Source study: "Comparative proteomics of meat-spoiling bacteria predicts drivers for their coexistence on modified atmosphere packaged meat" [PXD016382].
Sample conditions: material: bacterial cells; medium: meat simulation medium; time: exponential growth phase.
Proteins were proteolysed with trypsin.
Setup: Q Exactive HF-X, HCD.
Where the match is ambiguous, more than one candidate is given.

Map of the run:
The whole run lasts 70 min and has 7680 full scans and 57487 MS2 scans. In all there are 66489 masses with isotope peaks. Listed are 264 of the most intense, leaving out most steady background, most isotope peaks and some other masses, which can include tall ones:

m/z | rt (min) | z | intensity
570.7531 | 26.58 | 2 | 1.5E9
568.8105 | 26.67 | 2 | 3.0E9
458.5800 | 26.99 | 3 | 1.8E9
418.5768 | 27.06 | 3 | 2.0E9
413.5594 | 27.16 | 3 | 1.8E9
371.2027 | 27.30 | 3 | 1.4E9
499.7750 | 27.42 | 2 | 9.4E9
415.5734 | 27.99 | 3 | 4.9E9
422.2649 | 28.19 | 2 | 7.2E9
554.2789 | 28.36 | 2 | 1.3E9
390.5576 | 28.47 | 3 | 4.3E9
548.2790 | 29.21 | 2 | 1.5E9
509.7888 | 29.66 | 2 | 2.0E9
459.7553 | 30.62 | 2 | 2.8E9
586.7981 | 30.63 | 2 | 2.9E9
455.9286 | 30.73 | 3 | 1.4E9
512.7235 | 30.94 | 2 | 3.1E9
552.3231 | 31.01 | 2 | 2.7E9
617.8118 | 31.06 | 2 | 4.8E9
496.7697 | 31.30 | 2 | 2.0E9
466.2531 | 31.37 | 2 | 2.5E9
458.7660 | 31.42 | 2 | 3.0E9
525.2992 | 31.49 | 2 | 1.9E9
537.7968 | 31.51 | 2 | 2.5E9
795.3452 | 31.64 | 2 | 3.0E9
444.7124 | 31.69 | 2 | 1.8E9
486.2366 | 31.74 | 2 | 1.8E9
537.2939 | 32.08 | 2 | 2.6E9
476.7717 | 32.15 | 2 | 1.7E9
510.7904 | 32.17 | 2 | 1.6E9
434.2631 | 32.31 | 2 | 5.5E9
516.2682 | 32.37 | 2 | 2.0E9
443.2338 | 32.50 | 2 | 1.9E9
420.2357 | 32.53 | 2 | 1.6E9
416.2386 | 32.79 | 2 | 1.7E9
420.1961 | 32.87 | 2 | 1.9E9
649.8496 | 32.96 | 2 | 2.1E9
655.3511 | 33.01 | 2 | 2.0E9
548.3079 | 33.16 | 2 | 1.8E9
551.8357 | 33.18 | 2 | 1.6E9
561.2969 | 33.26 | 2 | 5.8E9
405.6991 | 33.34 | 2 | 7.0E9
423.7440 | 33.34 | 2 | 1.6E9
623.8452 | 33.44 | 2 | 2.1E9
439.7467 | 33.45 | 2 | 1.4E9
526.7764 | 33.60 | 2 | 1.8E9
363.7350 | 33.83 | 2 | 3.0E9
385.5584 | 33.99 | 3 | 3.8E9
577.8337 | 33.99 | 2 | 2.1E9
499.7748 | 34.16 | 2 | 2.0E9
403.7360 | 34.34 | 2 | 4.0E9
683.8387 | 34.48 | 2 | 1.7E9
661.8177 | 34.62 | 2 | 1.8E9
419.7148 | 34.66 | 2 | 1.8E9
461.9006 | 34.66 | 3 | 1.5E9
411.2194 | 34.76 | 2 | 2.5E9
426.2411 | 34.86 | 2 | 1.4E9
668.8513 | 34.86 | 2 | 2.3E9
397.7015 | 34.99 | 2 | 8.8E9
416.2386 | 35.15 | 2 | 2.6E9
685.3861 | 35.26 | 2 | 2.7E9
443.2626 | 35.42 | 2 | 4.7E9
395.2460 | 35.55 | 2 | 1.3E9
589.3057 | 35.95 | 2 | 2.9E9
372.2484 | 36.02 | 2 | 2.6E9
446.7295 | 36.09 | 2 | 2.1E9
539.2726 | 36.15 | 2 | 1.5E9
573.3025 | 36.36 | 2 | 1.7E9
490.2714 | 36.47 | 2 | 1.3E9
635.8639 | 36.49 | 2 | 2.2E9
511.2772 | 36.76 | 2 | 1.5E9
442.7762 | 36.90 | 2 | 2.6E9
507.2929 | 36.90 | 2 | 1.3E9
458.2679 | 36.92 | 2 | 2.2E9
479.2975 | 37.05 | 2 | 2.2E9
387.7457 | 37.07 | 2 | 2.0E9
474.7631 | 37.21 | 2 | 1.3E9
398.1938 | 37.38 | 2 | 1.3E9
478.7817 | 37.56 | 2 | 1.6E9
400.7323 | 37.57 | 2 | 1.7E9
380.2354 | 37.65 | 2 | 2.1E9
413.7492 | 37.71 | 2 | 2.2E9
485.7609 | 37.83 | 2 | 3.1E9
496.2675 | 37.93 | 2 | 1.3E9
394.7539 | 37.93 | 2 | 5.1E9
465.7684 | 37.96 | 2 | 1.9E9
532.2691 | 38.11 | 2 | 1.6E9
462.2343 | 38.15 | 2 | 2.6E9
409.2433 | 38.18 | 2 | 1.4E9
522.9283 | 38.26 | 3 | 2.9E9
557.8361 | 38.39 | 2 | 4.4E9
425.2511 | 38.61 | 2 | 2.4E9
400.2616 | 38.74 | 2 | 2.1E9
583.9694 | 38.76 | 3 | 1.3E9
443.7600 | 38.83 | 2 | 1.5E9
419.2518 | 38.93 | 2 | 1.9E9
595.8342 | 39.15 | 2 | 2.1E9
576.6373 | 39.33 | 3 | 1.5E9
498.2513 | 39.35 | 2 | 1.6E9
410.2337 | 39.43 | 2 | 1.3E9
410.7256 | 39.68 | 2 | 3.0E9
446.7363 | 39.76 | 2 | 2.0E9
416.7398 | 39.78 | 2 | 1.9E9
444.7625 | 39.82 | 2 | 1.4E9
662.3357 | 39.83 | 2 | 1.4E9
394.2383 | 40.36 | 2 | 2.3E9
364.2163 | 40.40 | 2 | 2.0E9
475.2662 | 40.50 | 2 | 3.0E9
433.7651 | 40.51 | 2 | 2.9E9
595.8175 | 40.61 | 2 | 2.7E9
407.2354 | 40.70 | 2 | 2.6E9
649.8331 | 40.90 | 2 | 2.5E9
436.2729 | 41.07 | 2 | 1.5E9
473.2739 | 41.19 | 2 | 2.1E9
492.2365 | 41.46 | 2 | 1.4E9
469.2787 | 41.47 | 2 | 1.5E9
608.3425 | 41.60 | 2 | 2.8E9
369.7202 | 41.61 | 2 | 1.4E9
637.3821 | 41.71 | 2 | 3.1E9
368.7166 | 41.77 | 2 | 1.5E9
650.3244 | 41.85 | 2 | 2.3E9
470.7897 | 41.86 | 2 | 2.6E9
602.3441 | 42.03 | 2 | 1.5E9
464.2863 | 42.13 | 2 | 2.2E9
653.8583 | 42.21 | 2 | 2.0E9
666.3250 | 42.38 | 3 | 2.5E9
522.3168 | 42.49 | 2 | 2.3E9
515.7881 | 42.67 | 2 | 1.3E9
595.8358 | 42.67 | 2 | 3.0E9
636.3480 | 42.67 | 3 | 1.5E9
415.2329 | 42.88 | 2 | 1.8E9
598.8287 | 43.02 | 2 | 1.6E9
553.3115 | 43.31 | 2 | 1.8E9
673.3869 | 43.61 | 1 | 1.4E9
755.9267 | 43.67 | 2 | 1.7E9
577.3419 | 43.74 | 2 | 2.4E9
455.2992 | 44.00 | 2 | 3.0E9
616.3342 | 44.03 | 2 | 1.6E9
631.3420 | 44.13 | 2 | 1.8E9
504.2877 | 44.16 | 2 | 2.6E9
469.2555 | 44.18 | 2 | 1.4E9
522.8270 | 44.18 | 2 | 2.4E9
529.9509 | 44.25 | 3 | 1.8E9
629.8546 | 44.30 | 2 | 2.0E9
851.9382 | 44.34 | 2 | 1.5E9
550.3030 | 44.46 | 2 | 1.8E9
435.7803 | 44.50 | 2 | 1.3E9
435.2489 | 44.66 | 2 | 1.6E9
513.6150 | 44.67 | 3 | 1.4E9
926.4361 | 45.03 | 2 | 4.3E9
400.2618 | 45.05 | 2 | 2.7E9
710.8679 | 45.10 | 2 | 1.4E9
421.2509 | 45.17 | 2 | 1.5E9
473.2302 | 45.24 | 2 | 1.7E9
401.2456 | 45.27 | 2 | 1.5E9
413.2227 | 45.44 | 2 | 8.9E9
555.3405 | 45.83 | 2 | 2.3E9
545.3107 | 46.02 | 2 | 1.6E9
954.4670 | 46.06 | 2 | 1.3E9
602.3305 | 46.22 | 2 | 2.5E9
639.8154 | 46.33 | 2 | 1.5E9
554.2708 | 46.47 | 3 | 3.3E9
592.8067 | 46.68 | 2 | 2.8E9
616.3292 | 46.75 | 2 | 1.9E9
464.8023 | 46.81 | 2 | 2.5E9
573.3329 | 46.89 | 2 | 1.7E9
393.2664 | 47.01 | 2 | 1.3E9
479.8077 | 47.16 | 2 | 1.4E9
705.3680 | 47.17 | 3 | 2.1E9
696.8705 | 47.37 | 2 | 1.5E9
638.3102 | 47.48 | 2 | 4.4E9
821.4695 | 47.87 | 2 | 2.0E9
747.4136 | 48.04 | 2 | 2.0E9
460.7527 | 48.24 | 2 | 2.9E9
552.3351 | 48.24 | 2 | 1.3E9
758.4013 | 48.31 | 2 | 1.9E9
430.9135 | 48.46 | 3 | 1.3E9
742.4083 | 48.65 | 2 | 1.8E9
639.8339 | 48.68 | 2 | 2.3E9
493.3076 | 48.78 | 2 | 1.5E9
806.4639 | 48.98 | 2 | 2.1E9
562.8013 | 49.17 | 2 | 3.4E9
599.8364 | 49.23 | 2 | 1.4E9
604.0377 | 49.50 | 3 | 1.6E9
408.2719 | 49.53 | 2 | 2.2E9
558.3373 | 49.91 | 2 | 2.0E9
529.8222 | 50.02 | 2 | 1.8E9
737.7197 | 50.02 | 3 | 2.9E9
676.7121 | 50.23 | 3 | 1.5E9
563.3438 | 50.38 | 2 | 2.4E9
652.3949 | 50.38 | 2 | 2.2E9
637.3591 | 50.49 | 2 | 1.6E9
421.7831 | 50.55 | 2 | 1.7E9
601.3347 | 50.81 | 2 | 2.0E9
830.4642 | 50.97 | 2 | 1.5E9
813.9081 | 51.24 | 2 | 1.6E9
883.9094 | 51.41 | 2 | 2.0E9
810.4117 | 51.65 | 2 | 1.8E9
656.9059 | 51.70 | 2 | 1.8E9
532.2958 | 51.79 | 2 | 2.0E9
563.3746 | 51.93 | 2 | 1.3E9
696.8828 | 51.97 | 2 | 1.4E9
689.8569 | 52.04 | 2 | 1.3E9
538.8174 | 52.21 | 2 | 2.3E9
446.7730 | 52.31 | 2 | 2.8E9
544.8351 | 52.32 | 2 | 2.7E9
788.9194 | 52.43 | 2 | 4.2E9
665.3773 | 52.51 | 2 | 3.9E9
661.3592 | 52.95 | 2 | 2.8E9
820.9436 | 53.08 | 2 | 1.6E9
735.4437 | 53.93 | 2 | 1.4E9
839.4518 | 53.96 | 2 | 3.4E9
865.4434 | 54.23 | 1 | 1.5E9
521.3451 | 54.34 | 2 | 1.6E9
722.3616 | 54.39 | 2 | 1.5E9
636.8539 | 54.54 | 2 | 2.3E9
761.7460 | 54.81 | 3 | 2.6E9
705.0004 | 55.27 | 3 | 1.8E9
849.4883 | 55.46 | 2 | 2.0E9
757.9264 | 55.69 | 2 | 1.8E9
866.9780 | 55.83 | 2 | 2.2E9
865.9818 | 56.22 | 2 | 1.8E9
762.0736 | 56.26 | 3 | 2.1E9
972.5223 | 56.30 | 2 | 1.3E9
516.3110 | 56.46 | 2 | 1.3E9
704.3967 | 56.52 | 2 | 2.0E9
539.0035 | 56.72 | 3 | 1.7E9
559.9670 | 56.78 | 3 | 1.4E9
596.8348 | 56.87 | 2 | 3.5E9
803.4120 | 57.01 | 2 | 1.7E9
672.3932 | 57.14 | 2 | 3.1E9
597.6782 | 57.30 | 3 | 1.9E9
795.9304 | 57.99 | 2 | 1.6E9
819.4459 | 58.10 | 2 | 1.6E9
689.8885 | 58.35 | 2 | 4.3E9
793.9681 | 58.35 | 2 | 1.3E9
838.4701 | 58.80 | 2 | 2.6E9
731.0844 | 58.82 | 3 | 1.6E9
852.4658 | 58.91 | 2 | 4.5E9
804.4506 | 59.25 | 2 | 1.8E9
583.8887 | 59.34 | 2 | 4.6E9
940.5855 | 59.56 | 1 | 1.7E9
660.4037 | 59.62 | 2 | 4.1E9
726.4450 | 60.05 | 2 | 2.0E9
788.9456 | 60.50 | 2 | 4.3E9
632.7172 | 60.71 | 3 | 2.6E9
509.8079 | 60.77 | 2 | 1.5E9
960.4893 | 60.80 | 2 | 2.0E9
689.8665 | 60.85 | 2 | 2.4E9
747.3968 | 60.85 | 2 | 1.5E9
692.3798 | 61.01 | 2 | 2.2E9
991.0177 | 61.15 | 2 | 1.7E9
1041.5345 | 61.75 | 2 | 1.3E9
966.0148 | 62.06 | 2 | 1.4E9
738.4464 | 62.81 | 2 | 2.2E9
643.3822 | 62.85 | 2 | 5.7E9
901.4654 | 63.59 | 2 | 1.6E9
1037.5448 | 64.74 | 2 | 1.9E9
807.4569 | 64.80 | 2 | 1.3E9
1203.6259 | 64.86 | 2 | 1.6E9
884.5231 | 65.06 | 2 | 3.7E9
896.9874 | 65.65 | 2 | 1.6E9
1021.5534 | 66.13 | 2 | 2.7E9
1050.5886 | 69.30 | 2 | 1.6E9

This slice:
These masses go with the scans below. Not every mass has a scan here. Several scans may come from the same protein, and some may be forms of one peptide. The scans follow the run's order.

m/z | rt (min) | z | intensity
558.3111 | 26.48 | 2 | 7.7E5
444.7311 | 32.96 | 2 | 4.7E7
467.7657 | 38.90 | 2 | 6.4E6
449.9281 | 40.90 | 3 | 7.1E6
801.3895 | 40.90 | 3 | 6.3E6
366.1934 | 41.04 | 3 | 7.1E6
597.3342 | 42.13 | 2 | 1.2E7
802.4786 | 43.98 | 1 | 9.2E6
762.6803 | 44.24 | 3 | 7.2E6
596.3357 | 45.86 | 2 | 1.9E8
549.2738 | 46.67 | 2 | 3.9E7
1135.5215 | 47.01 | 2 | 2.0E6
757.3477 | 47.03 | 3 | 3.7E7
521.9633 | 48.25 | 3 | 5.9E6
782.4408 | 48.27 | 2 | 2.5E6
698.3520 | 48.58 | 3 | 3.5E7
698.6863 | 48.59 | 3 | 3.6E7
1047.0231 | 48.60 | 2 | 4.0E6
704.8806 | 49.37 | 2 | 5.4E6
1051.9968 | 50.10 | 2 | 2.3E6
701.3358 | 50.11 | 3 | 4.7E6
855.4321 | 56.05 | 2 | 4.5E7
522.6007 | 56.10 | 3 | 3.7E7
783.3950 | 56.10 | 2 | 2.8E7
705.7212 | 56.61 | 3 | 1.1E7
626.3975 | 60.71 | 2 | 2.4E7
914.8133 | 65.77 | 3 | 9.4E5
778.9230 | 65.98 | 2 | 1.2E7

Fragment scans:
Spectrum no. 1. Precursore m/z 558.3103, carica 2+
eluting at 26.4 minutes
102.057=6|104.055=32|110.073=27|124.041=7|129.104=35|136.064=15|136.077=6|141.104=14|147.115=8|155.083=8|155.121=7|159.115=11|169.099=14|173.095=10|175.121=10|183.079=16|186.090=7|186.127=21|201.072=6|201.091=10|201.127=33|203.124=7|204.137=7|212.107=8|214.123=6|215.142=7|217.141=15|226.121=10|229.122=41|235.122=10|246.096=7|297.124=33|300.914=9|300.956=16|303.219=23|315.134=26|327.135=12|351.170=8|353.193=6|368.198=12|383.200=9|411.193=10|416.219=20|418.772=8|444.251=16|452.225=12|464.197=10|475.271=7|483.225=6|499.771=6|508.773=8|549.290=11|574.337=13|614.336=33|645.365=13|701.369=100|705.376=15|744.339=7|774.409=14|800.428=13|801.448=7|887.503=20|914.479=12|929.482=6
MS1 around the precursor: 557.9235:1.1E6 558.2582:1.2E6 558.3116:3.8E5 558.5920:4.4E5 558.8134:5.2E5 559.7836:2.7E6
Interpreted peaks:
229.122 → b2
129.104 → y1-H2O
201.127 → a2
186.127 → y2-H2O
887.503 → y8
416.219 → y4
444.251 → y8++
774.409 → y7
645.365 → y6
147.115 → y1
508.773 → y9++
204.137 → y2
102.057 → Imm-E
499.771 → y9-H2O++
Best match: VEIETKPN[Deamidated]GK [95%]

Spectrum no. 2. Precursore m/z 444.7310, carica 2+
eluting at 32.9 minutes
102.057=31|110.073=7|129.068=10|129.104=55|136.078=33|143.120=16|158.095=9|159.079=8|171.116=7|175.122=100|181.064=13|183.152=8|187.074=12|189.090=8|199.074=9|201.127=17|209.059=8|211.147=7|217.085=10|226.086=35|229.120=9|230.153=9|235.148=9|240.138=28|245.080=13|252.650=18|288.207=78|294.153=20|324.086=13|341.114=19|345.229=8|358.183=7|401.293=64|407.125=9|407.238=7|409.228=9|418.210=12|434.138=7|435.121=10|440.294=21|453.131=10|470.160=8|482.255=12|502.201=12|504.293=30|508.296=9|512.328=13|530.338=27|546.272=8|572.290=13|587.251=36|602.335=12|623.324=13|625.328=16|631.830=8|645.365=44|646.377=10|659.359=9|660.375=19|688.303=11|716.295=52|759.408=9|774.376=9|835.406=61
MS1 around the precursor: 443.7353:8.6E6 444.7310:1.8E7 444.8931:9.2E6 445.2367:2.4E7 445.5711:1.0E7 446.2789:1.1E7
Interpreted peaks:
175.122 → y1
288.207 → y2
401.293 → y3
645.365 → y5
226.086 → b2-H2O
102.057 → a1
530.338 → y4
341.114 → b3-H2O
512.328 → y4-H2O
158.095 → y1-NH3
759.408 → y6
470.160 → b4-H2O
Best match: ENDELIR [99%]
Looks chimeric with: REEGDELPIM[Oxidation]K (3+), giving y2 294.153, y3 407.238, y4 504.293, b5 587.251, b6 716.295

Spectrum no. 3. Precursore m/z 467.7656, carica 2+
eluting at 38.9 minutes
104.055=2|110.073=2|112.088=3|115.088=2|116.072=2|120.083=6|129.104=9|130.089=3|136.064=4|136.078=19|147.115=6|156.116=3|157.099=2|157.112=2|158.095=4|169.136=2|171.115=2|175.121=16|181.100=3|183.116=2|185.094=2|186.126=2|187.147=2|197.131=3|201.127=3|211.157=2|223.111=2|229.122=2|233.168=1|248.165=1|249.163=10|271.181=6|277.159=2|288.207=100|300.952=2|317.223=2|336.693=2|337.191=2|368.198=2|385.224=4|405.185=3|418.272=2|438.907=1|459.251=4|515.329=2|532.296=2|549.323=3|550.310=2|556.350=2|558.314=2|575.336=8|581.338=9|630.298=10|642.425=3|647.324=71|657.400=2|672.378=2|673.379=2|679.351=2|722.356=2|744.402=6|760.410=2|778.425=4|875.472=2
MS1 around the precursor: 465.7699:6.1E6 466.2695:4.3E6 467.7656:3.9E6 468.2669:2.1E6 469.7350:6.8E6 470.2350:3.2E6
Interpreted peaks:
288.207 → y2
647.324 → b5
175.121 → y1
630.298 → b5-NH3
120.083 → Imm-F
271.181 → y2-NH3
459.251 → precursor-NH3++
385.224 → b3
158.095 → y1-NH3
778.425 → y6
201.127 → int. VE-CO
112.088 → Imm-R-NH3
760.410 → b6
157.112 → y1-H2O
532.296 → b4
550.310 → y4
679.351 → y5
368.198 → b3-NH3
229.122 → int. VE
Best match: RVEFDLR [99%]

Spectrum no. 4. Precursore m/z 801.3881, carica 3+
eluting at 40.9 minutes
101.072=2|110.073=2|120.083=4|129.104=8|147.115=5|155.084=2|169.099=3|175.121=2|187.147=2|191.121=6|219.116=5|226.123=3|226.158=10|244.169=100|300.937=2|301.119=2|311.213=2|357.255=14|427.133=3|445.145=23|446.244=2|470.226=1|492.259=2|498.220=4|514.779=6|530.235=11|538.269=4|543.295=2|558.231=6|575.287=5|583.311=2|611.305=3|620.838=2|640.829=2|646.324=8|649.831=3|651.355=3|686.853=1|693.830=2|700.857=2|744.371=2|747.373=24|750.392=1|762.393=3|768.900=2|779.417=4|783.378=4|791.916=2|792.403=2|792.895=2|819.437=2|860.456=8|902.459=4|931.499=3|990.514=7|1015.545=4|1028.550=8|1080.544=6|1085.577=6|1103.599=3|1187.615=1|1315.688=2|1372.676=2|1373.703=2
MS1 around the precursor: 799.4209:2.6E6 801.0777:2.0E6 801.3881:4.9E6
Interpreted peaks: none made
Best match: unassigned

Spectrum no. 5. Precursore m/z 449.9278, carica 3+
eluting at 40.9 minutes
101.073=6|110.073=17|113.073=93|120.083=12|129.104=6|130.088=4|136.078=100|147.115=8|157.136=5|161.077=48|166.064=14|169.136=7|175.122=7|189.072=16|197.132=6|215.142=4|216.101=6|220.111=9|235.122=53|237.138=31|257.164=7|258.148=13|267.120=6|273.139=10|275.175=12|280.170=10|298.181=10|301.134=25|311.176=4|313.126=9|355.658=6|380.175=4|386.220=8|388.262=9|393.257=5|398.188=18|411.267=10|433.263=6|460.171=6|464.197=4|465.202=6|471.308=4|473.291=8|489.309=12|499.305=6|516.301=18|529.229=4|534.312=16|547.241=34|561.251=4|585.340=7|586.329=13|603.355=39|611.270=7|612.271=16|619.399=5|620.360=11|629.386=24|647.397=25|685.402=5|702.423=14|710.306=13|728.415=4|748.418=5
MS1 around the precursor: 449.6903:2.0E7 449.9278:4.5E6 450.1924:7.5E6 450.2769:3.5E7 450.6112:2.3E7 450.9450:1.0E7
Interpreted peaks:
120.083 → Imm-F
620.360 → y5
386.220 → b3
473.291 → y4
175.122 → y1
499.305 → b4
101.073 → Imm-Q
748.418 → y6
728.415 → b6
471.308 → a4
Best match: RTQLTQFANIR [90%]

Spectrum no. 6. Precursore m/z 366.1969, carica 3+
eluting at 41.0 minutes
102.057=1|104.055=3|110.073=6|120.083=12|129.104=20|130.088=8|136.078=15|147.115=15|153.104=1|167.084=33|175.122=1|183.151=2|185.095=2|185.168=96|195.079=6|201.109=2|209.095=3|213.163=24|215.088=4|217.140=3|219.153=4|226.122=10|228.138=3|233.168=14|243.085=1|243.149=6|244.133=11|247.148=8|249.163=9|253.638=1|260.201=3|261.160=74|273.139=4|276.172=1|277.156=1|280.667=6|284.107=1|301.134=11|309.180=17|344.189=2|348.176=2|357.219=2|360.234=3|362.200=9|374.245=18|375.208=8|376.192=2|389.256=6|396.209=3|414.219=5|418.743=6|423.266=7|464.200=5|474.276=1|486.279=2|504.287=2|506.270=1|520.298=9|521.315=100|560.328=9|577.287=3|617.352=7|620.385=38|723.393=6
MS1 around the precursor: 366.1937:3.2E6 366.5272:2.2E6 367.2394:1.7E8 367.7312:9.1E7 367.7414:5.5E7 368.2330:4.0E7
Interpreted peaks:
129.104 → y1-H2O
136.078 → Imm-Y
147.115 → y1
362.200 → y5++
560.328 → y4
130.088 → y1-NH3
423.266 → y3
110.073 → Imm-H
418.743 → y6++
280.667 → y4++
723.393 → y5
104.055 → Imm-M
260.201 → y2
243.085 → b2-H2O
102.057 → a1
Best match: EMLYHYLK [90%]

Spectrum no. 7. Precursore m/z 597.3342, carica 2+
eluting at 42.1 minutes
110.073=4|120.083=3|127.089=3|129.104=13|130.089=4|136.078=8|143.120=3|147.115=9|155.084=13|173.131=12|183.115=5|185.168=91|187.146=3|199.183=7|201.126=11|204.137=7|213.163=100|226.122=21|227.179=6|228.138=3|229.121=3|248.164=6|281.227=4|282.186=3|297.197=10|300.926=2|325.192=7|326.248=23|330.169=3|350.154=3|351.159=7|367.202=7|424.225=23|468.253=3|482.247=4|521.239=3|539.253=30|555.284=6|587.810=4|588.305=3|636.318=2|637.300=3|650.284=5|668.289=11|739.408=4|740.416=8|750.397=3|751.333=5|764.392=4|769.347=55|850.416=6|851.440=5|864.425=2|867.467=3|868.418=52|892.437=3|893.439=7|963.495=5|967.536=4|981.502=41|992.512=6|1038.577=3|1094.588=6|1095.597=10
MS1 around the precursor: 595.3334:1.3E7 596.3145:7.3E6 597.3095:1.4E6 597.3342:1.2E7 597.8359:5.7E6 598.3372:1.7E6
Interpreted peaks:
213.163 → b2
185.168 → a2
769.347 → y7
868.418 → y8
981.502 → y9
539.253 → y5
424.225 → y4
326.248 → b3
129.104 → y1-H2O
173.131 → int. VT-CO
201.126 → int. VT
147.115 → y1
136.078 → Imm-Y
367.202 → y3
204.137 → y2
199.183 → int. LI-CO
227.179 → int. LI
1094.588 → y10
650.284 → y6-H2O
183.115 → int. VT-H2O
751.333 → y7-H2O
963.495 → y9-H2O
130.089 → y1-NH3
482.247 → y9-H2O++
330.169 → int. VTE
Best match: VLIVTEN[Deamidated]GYGK [99%]

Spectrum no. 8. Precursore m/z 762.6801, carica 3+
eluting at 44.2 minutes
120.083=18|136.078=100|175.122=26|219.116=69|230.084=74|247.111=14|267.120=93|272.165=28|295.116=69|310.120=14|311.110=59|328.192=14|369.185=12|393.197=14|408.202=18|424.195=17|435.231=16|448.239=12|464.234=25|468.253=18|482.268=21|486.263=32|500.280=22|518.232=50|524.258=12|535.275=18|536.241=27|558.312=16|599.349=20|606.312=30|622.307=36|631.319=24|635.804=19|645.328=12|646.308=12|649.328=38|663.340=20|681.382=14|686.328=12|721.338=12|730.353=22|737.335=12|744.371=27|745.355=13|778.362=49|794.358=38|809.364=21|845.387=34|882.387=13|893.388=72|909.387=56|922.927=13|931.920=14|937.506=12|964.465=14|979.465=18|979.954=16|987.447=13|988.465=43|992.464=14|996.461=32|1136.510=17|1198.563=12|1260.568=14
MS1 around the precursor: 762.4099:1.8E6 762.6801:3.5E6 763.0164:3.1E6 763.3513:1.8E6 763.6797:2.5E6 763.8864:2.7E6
Interpreted peaks:
136.078 → Imm-Y
267.120 → a2
295.116 → b2
909.387 → y9
794.358 → y8
622.307 → y6
845.387 → y9-CH4SO
996.461 → y20++
175.122 → y1
464.234 → y4
408.202 → b3
535.275 → y5
120.083 → Imm-F
328.192 → int. LVD
1260.568 → b12-H2O
393.197 → y3
310.120 → int. DGH
964.465 → y20-CH4SO++
987.447 → b9
737.335 → y7
Best match: YMLVDGHGNFGSVDGDSAAAM[Oxidation]R [80%]; or YM[Oxidation]LVDGHGNFGSVDGDSAAAMR [20%]

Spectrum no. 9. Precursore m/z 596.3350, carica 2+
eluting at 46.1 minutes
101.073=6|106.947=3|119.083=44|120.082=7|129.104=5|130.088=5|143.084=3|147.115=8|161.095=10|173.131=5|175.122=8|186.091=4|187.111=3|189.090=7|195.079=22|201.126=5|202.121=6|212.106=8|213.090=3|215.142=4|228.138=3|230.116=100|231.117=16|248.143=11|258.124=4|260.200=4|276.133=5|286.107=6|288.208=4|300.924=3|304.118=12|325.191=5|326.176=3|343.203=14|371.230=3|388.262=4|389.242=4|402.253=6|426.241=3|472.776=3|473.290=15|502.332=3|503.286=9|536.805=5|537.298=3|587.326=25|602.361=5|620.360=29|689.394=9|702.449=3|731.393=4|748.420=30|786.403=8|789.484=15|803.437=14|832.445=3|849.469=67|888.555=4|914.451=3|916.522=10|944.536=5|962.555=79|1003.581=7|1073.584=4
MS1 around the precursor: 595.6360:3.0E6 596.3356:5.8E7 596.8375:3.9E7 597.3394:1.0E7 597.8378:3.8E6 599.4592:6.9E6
Relative to scan 5, the neutral mass is about 156.11 Da lighter. Shared peaks include scan 5's y1, y4, y5 and y6. Moved by the same mass: that scan's b3 to 230.116 (b2 here), b4 to 343.203 (b3 here).
Interpreted peaks:
230.116 → b2
962.555 → y8
849.469 → y7
748.420 → y6
620.360 → y5
587.326 → precursor-H2O++
231.117 → b2 isotope
473.290 → y4
343.203 → b3
175.122 → y1
212.106 → b2-H2O
120.082 → Imm-F
402.253 → y3
101.073 → Imm-Q
202.121 → a2
536.805 → y9-H2O++
325.191 → b3-H2O
944.536 → y8-H2O
731.393 → y6-NH3
215.142 → int. LT
1073.584 → y9-NH3
288.208 → y2
186.091 → int. AN
326.176 → b3-NH3
228.138 → int. NI
426.241 → b4-H2O
472.776 → y8-H2O++
832.445 → y7-NH3
213.090 → b2-NH3
537.298 → y9-NH3++
Best match: TQLTQFANIR [99%]
Looks chimeric with: TSDVSSILIEK (2+), giving y1 147.115, b2 189.090, b3 304.118, y3 389.242, y4 502.332, y6 702.449, y7 789.484, y8 888.555, y9 1003.581

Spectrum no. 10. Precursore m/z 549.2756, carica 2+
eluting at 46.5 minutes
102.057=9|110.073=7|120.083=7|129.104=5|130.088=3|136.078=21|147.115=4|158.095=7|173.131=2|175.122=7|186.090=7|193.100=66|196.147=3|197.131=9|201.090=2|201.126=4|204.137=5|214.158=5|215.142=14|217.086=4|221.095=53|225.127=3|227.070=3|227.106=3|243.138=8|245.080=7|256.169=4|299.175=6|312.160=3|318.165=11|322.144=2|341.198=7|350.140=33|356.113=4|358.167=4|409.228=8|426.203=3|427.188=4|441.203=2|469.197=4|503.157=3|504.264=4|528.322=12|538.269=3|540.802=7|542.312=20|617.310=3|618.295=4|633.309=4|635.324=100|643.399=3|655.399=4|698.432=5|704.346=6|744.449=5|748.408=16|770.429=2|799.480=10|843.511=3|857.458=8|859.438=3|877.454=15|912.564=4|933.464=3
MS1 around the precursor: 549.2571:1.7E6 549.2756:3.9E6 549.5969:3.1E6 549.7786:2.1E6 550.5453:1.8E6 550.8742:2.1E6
Interpreted peaks:
635.324 → y5
193.100 → a2
221.095 → b2
350.140 → b3
136.078 → Imm-Y
748.408 → y6
877.454 → y7
215.142 → int. EI-CO
318.165 → y5++
102.057 → Imm-E
243.138 → int. EI
409.228 → y3
158.095 → y1-NH3
175.122 → y1
120.083 → Imm-F
618.295 → y5-NH3
227.106 → int. PE
225.127 → int. EI-H2O
538.269 → y4
617.310 → y5-H2O
859.438 → y7-H2O
322.144 → a3
Best match: GYEIPEFSR [99%]
Looks chimeric with: NALTGLPIGGGK (2+), giving y1 147.115, b2 186.090, y2 204.137, b3 299.175, y6 528.322, y8 698.432, y9 799.480, y10 912.564

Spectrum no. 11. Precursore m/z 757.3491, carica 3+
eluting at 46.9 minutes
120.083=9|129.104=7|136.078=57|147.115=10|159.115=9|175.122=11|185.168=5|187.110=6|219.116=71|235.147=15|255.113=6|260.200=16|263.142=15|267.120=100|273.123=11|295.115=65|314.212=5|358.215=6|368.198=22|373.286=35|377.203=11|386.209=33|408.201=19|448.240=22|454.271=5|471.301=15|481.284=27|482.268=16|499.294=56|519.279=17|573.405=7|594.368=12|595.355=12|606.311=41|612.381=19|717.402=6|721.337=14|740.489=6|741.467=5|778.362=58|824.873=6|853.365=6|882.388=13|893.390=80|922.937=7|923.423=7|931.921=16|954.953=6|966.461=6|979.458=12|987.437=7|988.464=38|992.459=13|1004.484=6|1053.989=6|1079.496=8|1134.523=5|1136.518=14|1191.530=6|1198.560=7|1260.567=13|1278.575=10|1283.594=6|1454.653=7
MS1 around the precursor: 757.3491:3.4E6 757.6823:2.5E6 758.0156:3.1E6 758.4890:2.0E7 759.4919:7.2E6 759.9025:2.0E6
Interpreted peaks:
267.120 → a2
893.390 → y9
295.115 → b2
778.362 → y8
136.078 → Imm-Y
606.311 → y6
988.464 → y20++
448.240 → y4
408.201 → b3
519.279 → y5
931.921 → y19++
721.337 → y7
1136.518 → y12
992.459 → y10
1260.567 → b12-H2O
882.388 → y18++
979.458 → y20-H2O++
175.122 → y1
377.203 → y3
1278.575 → b12
120.083 → Imm-F
159.115 → int. SV-CO
1079.496 → y11
1454.653 → y15
824.873 → y17++
1191.530 → b11
1053.989 → y21++
187.110 → int. SV
1283.594 → y13
1134.523 → b10
Best match: YMLVDGHGNFGSVDGDSAAAMR [99%]

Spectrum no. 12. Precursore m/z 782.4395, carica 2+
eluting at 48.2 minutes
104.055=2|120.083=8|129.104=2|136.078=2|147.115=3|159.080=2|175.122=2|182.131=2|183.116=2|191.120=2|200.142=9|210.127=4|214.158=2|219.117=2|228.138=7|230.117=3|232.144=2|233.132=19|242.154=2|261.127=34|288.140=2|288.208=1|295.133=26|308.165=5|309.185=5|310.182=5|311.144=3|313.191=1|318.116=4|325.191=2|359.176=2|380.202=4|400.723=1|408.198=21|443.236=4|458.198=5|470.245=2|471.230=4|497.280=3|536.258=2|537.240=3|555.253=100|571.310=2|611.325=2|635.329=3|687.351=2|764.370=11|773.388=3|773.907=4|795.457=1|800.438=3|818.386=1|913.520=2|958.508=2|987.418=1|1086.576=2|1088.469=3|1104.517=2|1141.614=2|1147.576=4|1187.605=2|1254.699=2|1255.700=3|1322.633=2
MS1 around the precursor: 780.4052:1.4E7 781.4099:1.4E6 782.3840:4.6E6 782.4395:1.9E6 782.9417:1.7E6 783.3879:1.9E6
Interpreted peaks:
310.182 → y2
1255.700 → b12 isotope
147.115 → y1
800.438 → b8
136.078 → Imm-Y
129.104 → y1-H2O
571.310 → b11++
1254.699 → b12
1141.614 → b11
913.520 → b9
687.351 → b7
400.723 → b8++
Best match: RDASASVILNNLYK [90%]

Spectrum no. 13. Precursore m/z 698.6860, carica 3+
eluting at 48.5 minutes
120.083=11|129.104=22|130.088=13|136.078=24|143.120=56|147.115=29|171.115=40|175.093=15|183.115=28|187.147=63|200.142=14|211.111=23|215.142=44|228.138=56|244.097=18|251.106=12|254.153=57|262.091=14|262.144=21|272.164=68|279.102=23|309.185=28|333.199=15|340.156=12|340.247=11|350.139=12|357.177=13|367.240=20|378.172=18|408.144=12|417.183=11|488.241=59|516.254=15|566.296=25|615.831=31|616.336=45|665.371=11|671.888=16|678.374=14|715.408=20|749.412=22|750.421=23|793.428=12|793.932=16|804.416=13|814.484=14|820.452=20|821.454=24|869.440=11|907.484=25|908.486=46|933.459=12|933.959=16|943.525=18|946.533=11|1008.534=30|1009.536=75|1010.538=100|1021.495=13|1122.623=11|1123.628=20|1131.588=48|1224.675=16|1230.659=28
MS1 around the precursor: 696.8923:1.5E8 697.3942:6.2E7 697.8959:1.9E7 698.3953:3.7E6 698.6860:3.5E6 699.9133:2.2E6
Interpreted peaks:
488.241 → y4
228.138 → b2
1131.588 → y10
616.336 → y5
615.831 → y11++
147.115 → y1
1230.659 → y11
566.296 → y10++
136.078 → Imm-Y
211.111 → b2-NH3
129.104 → y1-H2O
262.144 → y2
715.408 → y6
378.172 → int. DYV
943.525 → y8
933.959 → y16++ isotope
814.484 → y7
200.142 → a2
804.416 → y14++
130.088 → y1-NH3
933.459 → y16++
408.144 → int. EDY
340.156 → b3-NH3
665.371 → y12++
417.183 → int. VGME
Best match: LNEEDYVVGMEVVKPEDK at M+1 [99%]

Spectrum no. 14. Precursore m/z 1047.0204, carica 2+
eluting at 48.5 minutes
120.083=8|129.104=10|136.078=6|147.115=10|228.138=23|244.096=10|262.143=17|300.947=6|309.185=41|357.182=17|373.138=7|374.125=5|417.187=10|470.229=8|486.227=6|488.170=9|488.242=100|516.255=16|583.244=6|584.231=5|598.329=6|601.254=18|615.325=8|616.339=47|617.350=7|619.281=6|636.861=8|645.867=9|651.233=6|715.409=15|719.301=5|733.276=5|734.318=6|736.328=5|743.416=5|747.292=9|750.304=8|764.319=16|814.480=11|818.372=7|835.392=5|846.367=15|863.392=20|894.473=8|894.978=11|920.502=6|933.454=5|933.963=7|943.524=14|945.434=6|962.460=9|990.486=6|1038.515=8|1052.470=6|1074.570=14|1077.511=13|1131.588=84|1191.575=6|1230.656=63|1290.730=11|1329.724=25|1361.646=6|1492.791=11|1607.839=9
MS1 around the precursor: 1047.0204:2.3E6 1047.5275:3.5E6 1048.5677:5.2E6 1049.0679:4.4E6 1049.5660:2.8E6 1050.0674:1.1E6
Interpreted peaks:
488.242 → y4
1131.588 → y10
1230.656 → y11
616.339 → y5
1329.724 → y12
228.138 → b2
863.392 → b7
601.254 → b5
262.143 → y2
357.182 → b3
764.319 → b6
715.409 → y6
846.367 → b7-NH3
943.524 → y8
1074.570 → y9
814.480 → y7
1492.791 → y13
417.187 → int. VGME
147.115 → y1
129.104 → y1-H2O
244.096 → int. NE
962.460 → b8
747.292 → b6-NH3
488.170 → int. NEED
470.229 → y4-H2O
1038.515 → precursor-NH3++
373.138 → int. NEE
933.963 → y16++ isotope
136.078 → Imm-Y
583.244 → b5-H2O
598.329 → y5-H2O
486.227 → b4
990.486 → y17++
945.434 → b8-NH3
584.231 → b5-NH3
835.392 → a7
933.454 → y16++
736.328 → a6
374.125 → int. EED
Best match: LNEEDYVVGMEVVKPEDK [99%]

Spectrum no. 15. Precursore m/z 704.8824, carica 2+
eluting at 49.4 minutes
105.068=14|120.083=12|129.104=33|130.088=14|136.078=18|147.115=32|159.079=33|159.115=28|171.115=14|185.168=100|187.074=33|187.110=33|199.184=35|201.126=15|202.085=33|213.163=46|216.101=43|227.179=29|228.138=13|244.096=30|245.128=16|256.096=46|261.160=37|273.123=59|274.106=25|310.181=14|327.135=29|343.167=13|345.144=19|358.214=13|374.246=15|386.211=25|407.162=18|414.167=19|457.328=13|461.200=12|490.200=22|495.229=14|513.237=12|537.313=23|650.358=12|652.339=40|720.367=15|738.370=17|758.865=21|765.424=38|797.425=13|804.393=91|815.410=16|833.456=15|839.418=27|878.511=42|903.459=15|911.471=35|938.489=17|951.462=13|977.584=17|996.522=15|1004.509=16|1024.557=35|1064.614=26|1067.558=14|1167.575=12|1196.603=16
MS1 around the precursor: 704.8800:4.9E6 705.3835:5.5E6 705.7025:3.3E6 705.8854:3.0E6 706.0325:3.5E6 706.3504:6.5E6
Interpreted peaks:
256.096 → b3-H2O
878.511 → y7
652.339 → y5
765.424 → y6
129.104 → y1-H2O
159.079 → a2
187.074 → b2
147.115 → y1
327.135 → b4-H2O
1064.614 → y9
274.106 → b3
537.313 → y4
414.167 → b5-H2O
345.144 → b4
136.078 → Imm-Y
977.584 → y8
130.088 → y1-NH3
310.181 → y2
343.167 → int. LN[Deamidated]N
513.237 → b6-H2O
Best match: DASASVILN[Deamidated]NLYK [95%]

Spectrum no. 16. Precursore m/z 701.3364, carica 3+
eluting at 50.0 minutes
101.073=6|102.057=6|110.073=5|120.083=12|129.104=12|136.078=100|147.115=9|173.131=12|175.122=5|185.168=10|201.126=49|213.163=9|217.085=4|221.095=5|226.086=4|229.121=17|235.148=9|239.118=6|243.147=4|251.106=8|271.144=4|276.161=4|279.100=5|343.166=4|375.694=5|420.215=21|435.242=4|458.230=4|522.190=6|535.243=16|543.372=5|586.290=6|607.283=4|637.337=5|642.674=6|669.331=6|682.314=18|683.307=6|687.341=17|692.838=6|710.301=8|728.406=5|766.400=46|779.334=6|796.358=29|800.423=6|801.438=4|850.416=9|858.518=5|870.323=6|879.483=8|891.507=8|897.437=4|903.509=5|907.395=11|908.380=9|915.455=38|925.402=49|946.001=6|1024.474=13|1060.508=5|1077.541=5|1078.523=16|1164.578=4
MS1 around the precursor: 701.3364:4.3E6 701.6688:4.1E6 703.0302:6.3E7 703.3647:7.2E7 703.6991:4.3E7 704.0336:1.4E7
Interpreted peaks:
136.078 → Imm-Y
201.126 → a2
925.402 → y8
915.455 → b8
796.358 → y7
420.215 → y4
682.314 → y6
229.121 → b2
687.341 → b6
1078.523 → b9
535.243 → y5
1024.474 → y9
120.083 → Imm-F
129.104 → y1-H2O
907.395 → y8-H2O
908.380 → y8-NH3
147.115 → y1
251.106 → int. DY-CO
586.290 → b5
800.423 → b7
102.057 → Imm-E
669.331 → b6-H2O
779.334 → y7-NH3
1060.508 → b9-H2O
279.100 → int. DY
243.147 → int. NK
458.230 → b8++
343.166 → b3
217.085 → int. DT
276.161 → y2
897.437 → b8-H2O
Best match: DINKDTIDYVENFDGSEK [99%]

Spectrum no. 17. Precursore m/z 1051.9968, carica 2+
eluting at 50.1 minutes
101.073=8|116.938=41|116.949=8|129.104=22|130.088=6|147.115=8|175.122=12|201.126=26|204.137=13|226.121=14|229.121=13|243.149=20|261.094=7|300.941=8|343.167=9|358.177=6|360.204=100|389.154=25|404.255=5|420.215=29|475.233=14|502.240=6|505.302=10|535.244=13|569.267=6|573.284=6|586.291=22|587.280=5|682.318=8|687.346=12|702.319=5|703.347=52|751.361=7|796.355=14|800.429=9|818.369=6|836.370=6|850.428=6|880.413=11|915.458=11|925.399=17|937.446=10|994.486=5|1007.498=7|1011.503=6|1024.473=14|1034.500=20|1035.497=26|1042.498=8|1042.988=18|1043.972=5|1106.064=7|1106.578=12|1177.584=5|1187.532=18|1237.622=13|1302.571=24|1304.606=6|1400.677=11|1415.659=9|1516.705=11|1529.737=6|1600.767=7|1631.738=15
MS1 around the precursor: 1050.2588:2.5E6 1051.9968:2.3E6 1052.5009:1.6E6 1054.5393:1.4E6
Interpreted peaks:
420.215 → y4
201.126 → a2
1302.571 → y11
129.104 → y1-H2O
586.291 → b5
1042.988 → precursor-NH3++
1187.532 → y10
925.399 → y8
1631.738 → y14
1024.473 → y9
796.355 → y7
229.121 → b2
535.244 → y5
687.346 → b6
1516.705 → y13
880.413 → y15++
915.458 → b8
937.446 → y16++
343.167 → b3
1415.659 → y12
800.429 → b7
682.318 → y6
147.115 → y1
1042.498 → precursor-H2O++
130.088 → y1-NH3
358.177 → int. NKD
569.267 → b5-NH3
702.319 → b12-NH3++
1177.584 → b10
Best match: DINKDTIDYVENFDGSEK at M+1 [99%]

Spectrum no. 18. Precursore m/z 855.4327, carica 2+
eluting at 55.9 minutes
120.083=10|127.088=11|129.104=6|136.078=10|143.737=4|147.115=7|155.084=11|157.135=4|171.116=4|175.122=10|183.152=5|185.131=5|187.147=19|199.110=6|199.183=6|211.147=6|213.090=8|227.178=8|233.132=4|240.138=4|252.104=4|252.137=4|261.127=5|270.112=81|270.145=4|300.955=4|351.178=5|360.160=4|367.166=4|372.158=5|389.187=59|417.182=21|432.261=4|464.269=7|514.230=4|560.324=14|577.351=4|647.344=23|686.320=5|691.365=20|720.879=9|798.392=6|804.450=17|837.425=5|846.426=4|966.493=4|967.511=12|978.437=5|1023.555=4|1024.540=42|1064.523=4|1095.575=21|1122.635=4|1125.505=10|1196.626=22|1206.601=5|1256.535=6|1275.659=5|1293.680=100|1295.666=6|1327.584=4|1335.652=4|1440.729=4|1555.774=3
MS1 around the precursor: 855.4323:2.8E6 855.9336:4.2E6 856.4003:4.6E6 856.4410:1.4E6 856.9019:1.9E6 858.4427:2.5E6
Interpreted peaks:
1293.680 → y13
270.112 → b3
389.187 → a4
1024.540 → y10
647.344 → y13++
1196.626 → y12
417.182 → b4
1095.575 → y11
691.365 → y7
804.450 → y8
560.324 → y6
967.511 → y9
155.084 → b2
127.088 → a2
136.078 → Imm-Y
175.122 → y1
120.083 → Imm-F
720.879 → y14++
213.090 → int. PD
199.110 → int. PT
1275.659 → y13-H2O
686.320 → b7
171.116 → int. GI
846.426 → precursor-H2O++
432.261 → y4
252.104 → b3-H2O
360.160 → int. PDF
1555.774 → y15
Best match: GPDFPTAGYIMGASGIR [99%]

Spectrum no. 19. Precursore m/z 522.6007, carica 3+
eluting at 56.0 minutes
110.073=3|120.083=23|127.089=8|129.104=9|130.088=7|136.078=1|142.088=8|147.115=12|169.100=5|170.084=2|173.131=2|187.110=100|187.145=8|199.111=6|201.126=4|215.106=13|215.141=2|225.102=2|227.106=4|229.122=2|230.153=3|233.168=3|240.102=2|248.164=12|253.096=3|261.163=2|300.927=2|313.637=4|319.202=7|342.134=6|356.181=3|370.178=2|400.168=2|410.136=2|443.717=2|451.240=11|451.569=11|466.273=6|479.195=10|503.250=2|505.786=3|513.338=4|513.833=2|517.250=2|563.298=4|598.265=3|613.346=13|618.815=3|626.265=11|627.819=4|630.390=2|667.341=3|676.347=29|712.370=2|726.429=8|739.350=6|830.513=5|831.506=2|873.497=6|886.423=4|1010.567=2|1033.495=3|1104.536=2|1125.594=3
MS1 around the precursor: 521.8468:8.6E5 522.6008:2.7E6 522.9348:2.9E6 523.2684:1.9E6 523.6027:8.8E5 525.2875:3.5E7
Interpreted peaks:
187.110 → a2
676.347 → y11++
120.083 → Imm-F
215.106 → b2
613.346 → y5
147.115 → y1
248.164 → y2
626.265 → int. PEDHF
479.195 → int. PEDH
129.104 → y1-H2O
726.429 → y6
319.202 → y3
130.088 → y1-NH3
739.350 → int. PEDHFI
466.273 → y4
873.497 → y7
342.134 → int. PED
199.111 → int. PE-CO
227.106 → int. PE
563.298 → y9++
627.819 → y10++
618.815 → y10-H2O++
667.341 → y11-H2O++
253.096 → int. DH
505.786 → y8++
110.073 → Imm-H
1125.594 → y9
230.153 → y2-H2O
233.168 → int. FI-CO
1010.567 → y8
261.163 → int. FI
400.168 → int. DHF
225.102 → int. DH-CO
Best match: DVPEDHFIFFATK [99%]

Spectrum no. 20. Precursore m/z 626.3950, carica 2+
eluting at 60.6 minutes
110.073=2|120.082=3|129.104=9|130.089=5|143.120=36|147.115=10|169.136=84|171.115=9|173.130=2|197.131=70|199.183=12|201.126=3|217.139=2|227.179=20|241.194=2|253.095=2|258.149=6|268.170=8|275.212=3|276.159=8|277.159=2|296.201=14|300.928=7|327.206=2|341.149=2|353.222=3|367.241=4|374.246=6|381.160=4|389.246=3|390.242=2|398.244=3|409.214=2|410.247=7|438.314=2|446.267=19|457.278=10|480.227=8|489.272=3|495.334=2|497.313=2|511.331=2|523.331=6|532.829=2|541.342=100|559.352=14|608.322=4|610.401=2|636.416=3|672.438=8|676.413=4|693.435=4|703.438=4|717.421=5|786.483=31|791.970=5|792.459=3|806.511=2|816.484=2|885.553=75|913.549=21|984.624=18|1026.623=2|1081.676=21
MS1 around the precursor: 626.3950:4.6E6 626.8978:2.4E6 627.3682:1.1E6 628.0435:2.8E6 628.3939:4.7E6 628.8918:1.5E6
Interpreted peaks:
541.342 → y10++
169.136 → int. PV-CO
885.553 → y8
197.131 → int. PV
143.120 → a2
786.483 → y7
1081.676 → y10
227.179 → int. LL
446.267 → y4
984.624 → y9
296.201 → int. PVV
559.352 → y5
199.183 → int. LL-CO
147.115 → y1
171.115 → b2
129.104 → y1-H2O
276.159 → y2
672.438 → y6
268.170 → b3
410.247 → int. PVVN
523.331 → int. PVVNL
258.149 → y2-H2O
130.089 → y1-NH3
676.413 → b7-NH3
693.435 → b7
367.241 → b4
398.244 → int. NLLG
389.246 → y3
636.416 → int. PVVNLL
532.829 → y10-NH3++
327.206 → int. VNL
Best match: GLPVVNLLGIEK [99%]

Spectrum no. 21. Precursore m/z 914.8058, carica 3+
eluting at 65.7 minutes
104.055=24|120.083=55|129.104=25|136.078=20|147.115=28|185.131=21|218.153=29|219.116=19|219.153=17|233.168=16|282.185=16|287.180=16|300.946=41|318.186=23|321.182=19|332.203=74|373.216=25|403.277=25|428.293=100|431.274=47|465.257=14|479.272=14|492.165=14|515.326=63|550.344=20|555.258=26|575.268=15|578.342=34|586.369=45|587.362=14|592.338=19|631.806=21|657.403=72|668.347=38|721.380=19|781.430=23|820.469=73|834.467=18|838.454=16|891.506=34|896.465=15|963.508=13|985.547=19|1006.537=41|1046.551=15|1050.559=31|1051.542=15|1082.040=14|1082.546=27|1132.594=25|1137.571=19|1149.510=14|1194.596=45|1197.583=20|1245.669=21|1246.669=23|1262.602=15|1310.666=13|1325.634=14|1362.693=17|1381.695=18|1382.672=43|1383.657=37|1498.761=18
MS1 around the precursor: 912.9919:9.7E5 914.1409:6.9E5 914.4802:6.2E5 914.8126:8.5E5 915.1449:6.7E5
Interpreted peaks:
1050.559 → y10
147.115 → y1
129.104 → y1-H2O
104.055 → Imm-M
1246.669 → y12-CH4SO
631.806 → b10++
1197.583 → y11
136.078 → Imm-Y
592.338 → y6
721.380 → y7
321.182 → y3
1381.695 → y13
834.467 → y8
575.268 → b9++
1262.602 → b10
1149.510 → b9
1310.666 → y12
963.508 → y9
Best match: DKIEEEYQNLVALM[Oxidation]SELEGTLSSK [90%]

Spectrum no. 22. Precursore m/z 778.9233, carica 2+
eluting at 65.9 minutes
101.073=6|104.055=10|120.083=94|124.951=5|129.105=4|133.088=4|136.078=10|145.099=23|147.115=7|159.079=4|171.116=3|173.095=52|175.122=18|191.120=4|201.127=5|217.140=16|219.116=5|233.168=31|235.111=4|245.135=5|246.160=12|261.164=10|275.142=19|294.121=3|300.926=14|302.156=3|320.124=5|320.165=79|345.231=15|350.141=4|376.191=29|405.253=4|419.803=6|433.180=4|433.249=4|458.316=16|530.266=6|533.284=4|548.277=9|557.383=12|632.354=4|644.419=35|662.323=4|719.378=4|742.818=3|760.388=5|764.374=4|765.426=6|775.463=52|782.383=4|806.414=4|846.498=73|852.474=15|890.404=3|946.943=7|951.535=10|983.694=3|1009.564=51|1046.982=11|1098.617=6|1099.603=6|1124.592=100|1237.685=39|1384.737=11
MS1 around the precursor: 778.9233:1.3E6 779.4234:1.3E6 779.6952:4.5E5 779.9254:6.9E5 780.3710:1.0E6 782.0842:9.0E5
Interpreted peaks:
1124.592 → y10
120.083 → Imm-F
320.165 → b3
846.498 → y8
775.463 → y7
173.095 → b2
1009.564 → y9
1237.685 → y11
644.419 → y6
233.168 → int. FL-CO
376.191 → int. FLD
145.099 → a2
175.122 → y1
458.316 → y4
345.231 → y3
246.160 → y2
557.383 → y5
1384.737 → y12
136.078 → Imm-Y
104.055 → Imm-M
261.164 → int. FL
548.277 → b5
530.266 → b5-H2O
219.116 → int. AF
191.120 → int. AF-CO
764.374 → b7-H2O
782.383 → b7
350.141 → int. DYA
433.249 → b4
235.111 → int. YA
405.253 → a4
171.116 → int. VA
302.156 → b3-H2O
Best match: TAFLDYAMSVIVAR [99%]

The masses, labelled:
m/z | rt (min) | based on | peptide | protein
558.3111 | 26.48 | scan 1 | VEIETKPN[Deamidated]GK | gyrA
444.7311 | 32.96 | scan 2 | ENDELIR | gyrA
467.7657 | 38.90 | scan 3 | RVEFDLR | gyrA
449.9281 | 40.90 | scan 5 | RTQLTQFANIR | gyrA
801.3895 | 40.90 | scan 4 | unknown | -
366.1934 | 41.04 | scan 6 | EMLYHYLK | gyrA
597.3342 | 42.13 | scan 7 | VLIVTEN[Deamidated]GYGK | gyrA
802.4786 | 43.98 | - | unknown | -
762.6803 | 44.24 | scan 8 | YMLVDGHGNFGSVDGDSAAAM[Oxidation]R (site uncertain) | gyrA
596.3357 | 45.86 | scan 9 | TQLTQFANIR | gyrA
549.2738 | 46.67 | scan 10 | GYEIPEFSR | gyrA
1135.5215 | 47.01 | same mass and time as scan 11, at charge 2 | YMLVDGHGNFGSVDGDSAAAMR | gyrA
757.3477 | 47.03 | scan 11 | YMLVDGHGNFGSVDGDSAAAMR | gyrA
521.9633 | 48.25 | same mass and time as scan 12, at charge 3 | RDASASVILNNLYK | gyrA
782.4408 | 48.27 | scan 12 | RDASASVILNNLYK | gyrA
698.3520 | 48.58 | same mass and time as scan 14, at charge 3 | LNEEDYVVGMEVVKPEDK | gyrA
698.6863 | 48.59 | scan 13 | LNEEDYVVGMEVVKPEDK at M+1 | gyrA
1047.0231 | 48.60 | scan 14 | LNEEDYVVGMEVVKPEDK | gyrA
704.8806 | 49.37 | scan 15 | DASASVILN[Deamidated]NLYK | gyrA
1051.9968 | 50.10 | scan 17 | DINKDTIDYVENFDGSEK at M+1 | gyrA
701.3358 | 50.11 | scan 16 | DINKDTIDYVENFDGSEK | gyrA
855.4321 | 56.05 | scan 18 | GPDFPTAGYIMGASGIR | gyrA
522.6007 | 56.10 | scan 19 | DVPEDHFIFFATK | gyrA
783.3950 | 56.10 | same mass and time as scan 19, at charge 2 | DVPEDHFIFFATK | gyrA
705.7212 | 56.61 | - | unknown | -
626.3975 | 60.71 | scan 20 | GLPVVNLLGIEK | gyrA
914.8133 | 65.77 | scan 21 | DKIEEEYQNLVALM[Oxidation]SELEGTLSSK | gyrA
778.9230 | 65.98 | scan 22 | TAFLDYAMSVIVAR | gyrA

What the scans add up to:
- Scans 1, 2, 3, 5, 6, 7, 8, 9, 10, 11, 12, 13, 14, 15, 16, 17, 18, 19, 20, 21 and 22: 18 peptides of DNA gyrase subunit A (gyrA, A0A2X0Q2P5). These scans cover residues 20-33, 101-122, 138-155, 215-231, 247-256, 309-322, 349-356, 365-371, 438-461, 571-579, 583-594, 606-618, 624-634, 645-651 and 693-721 of its 847 residues.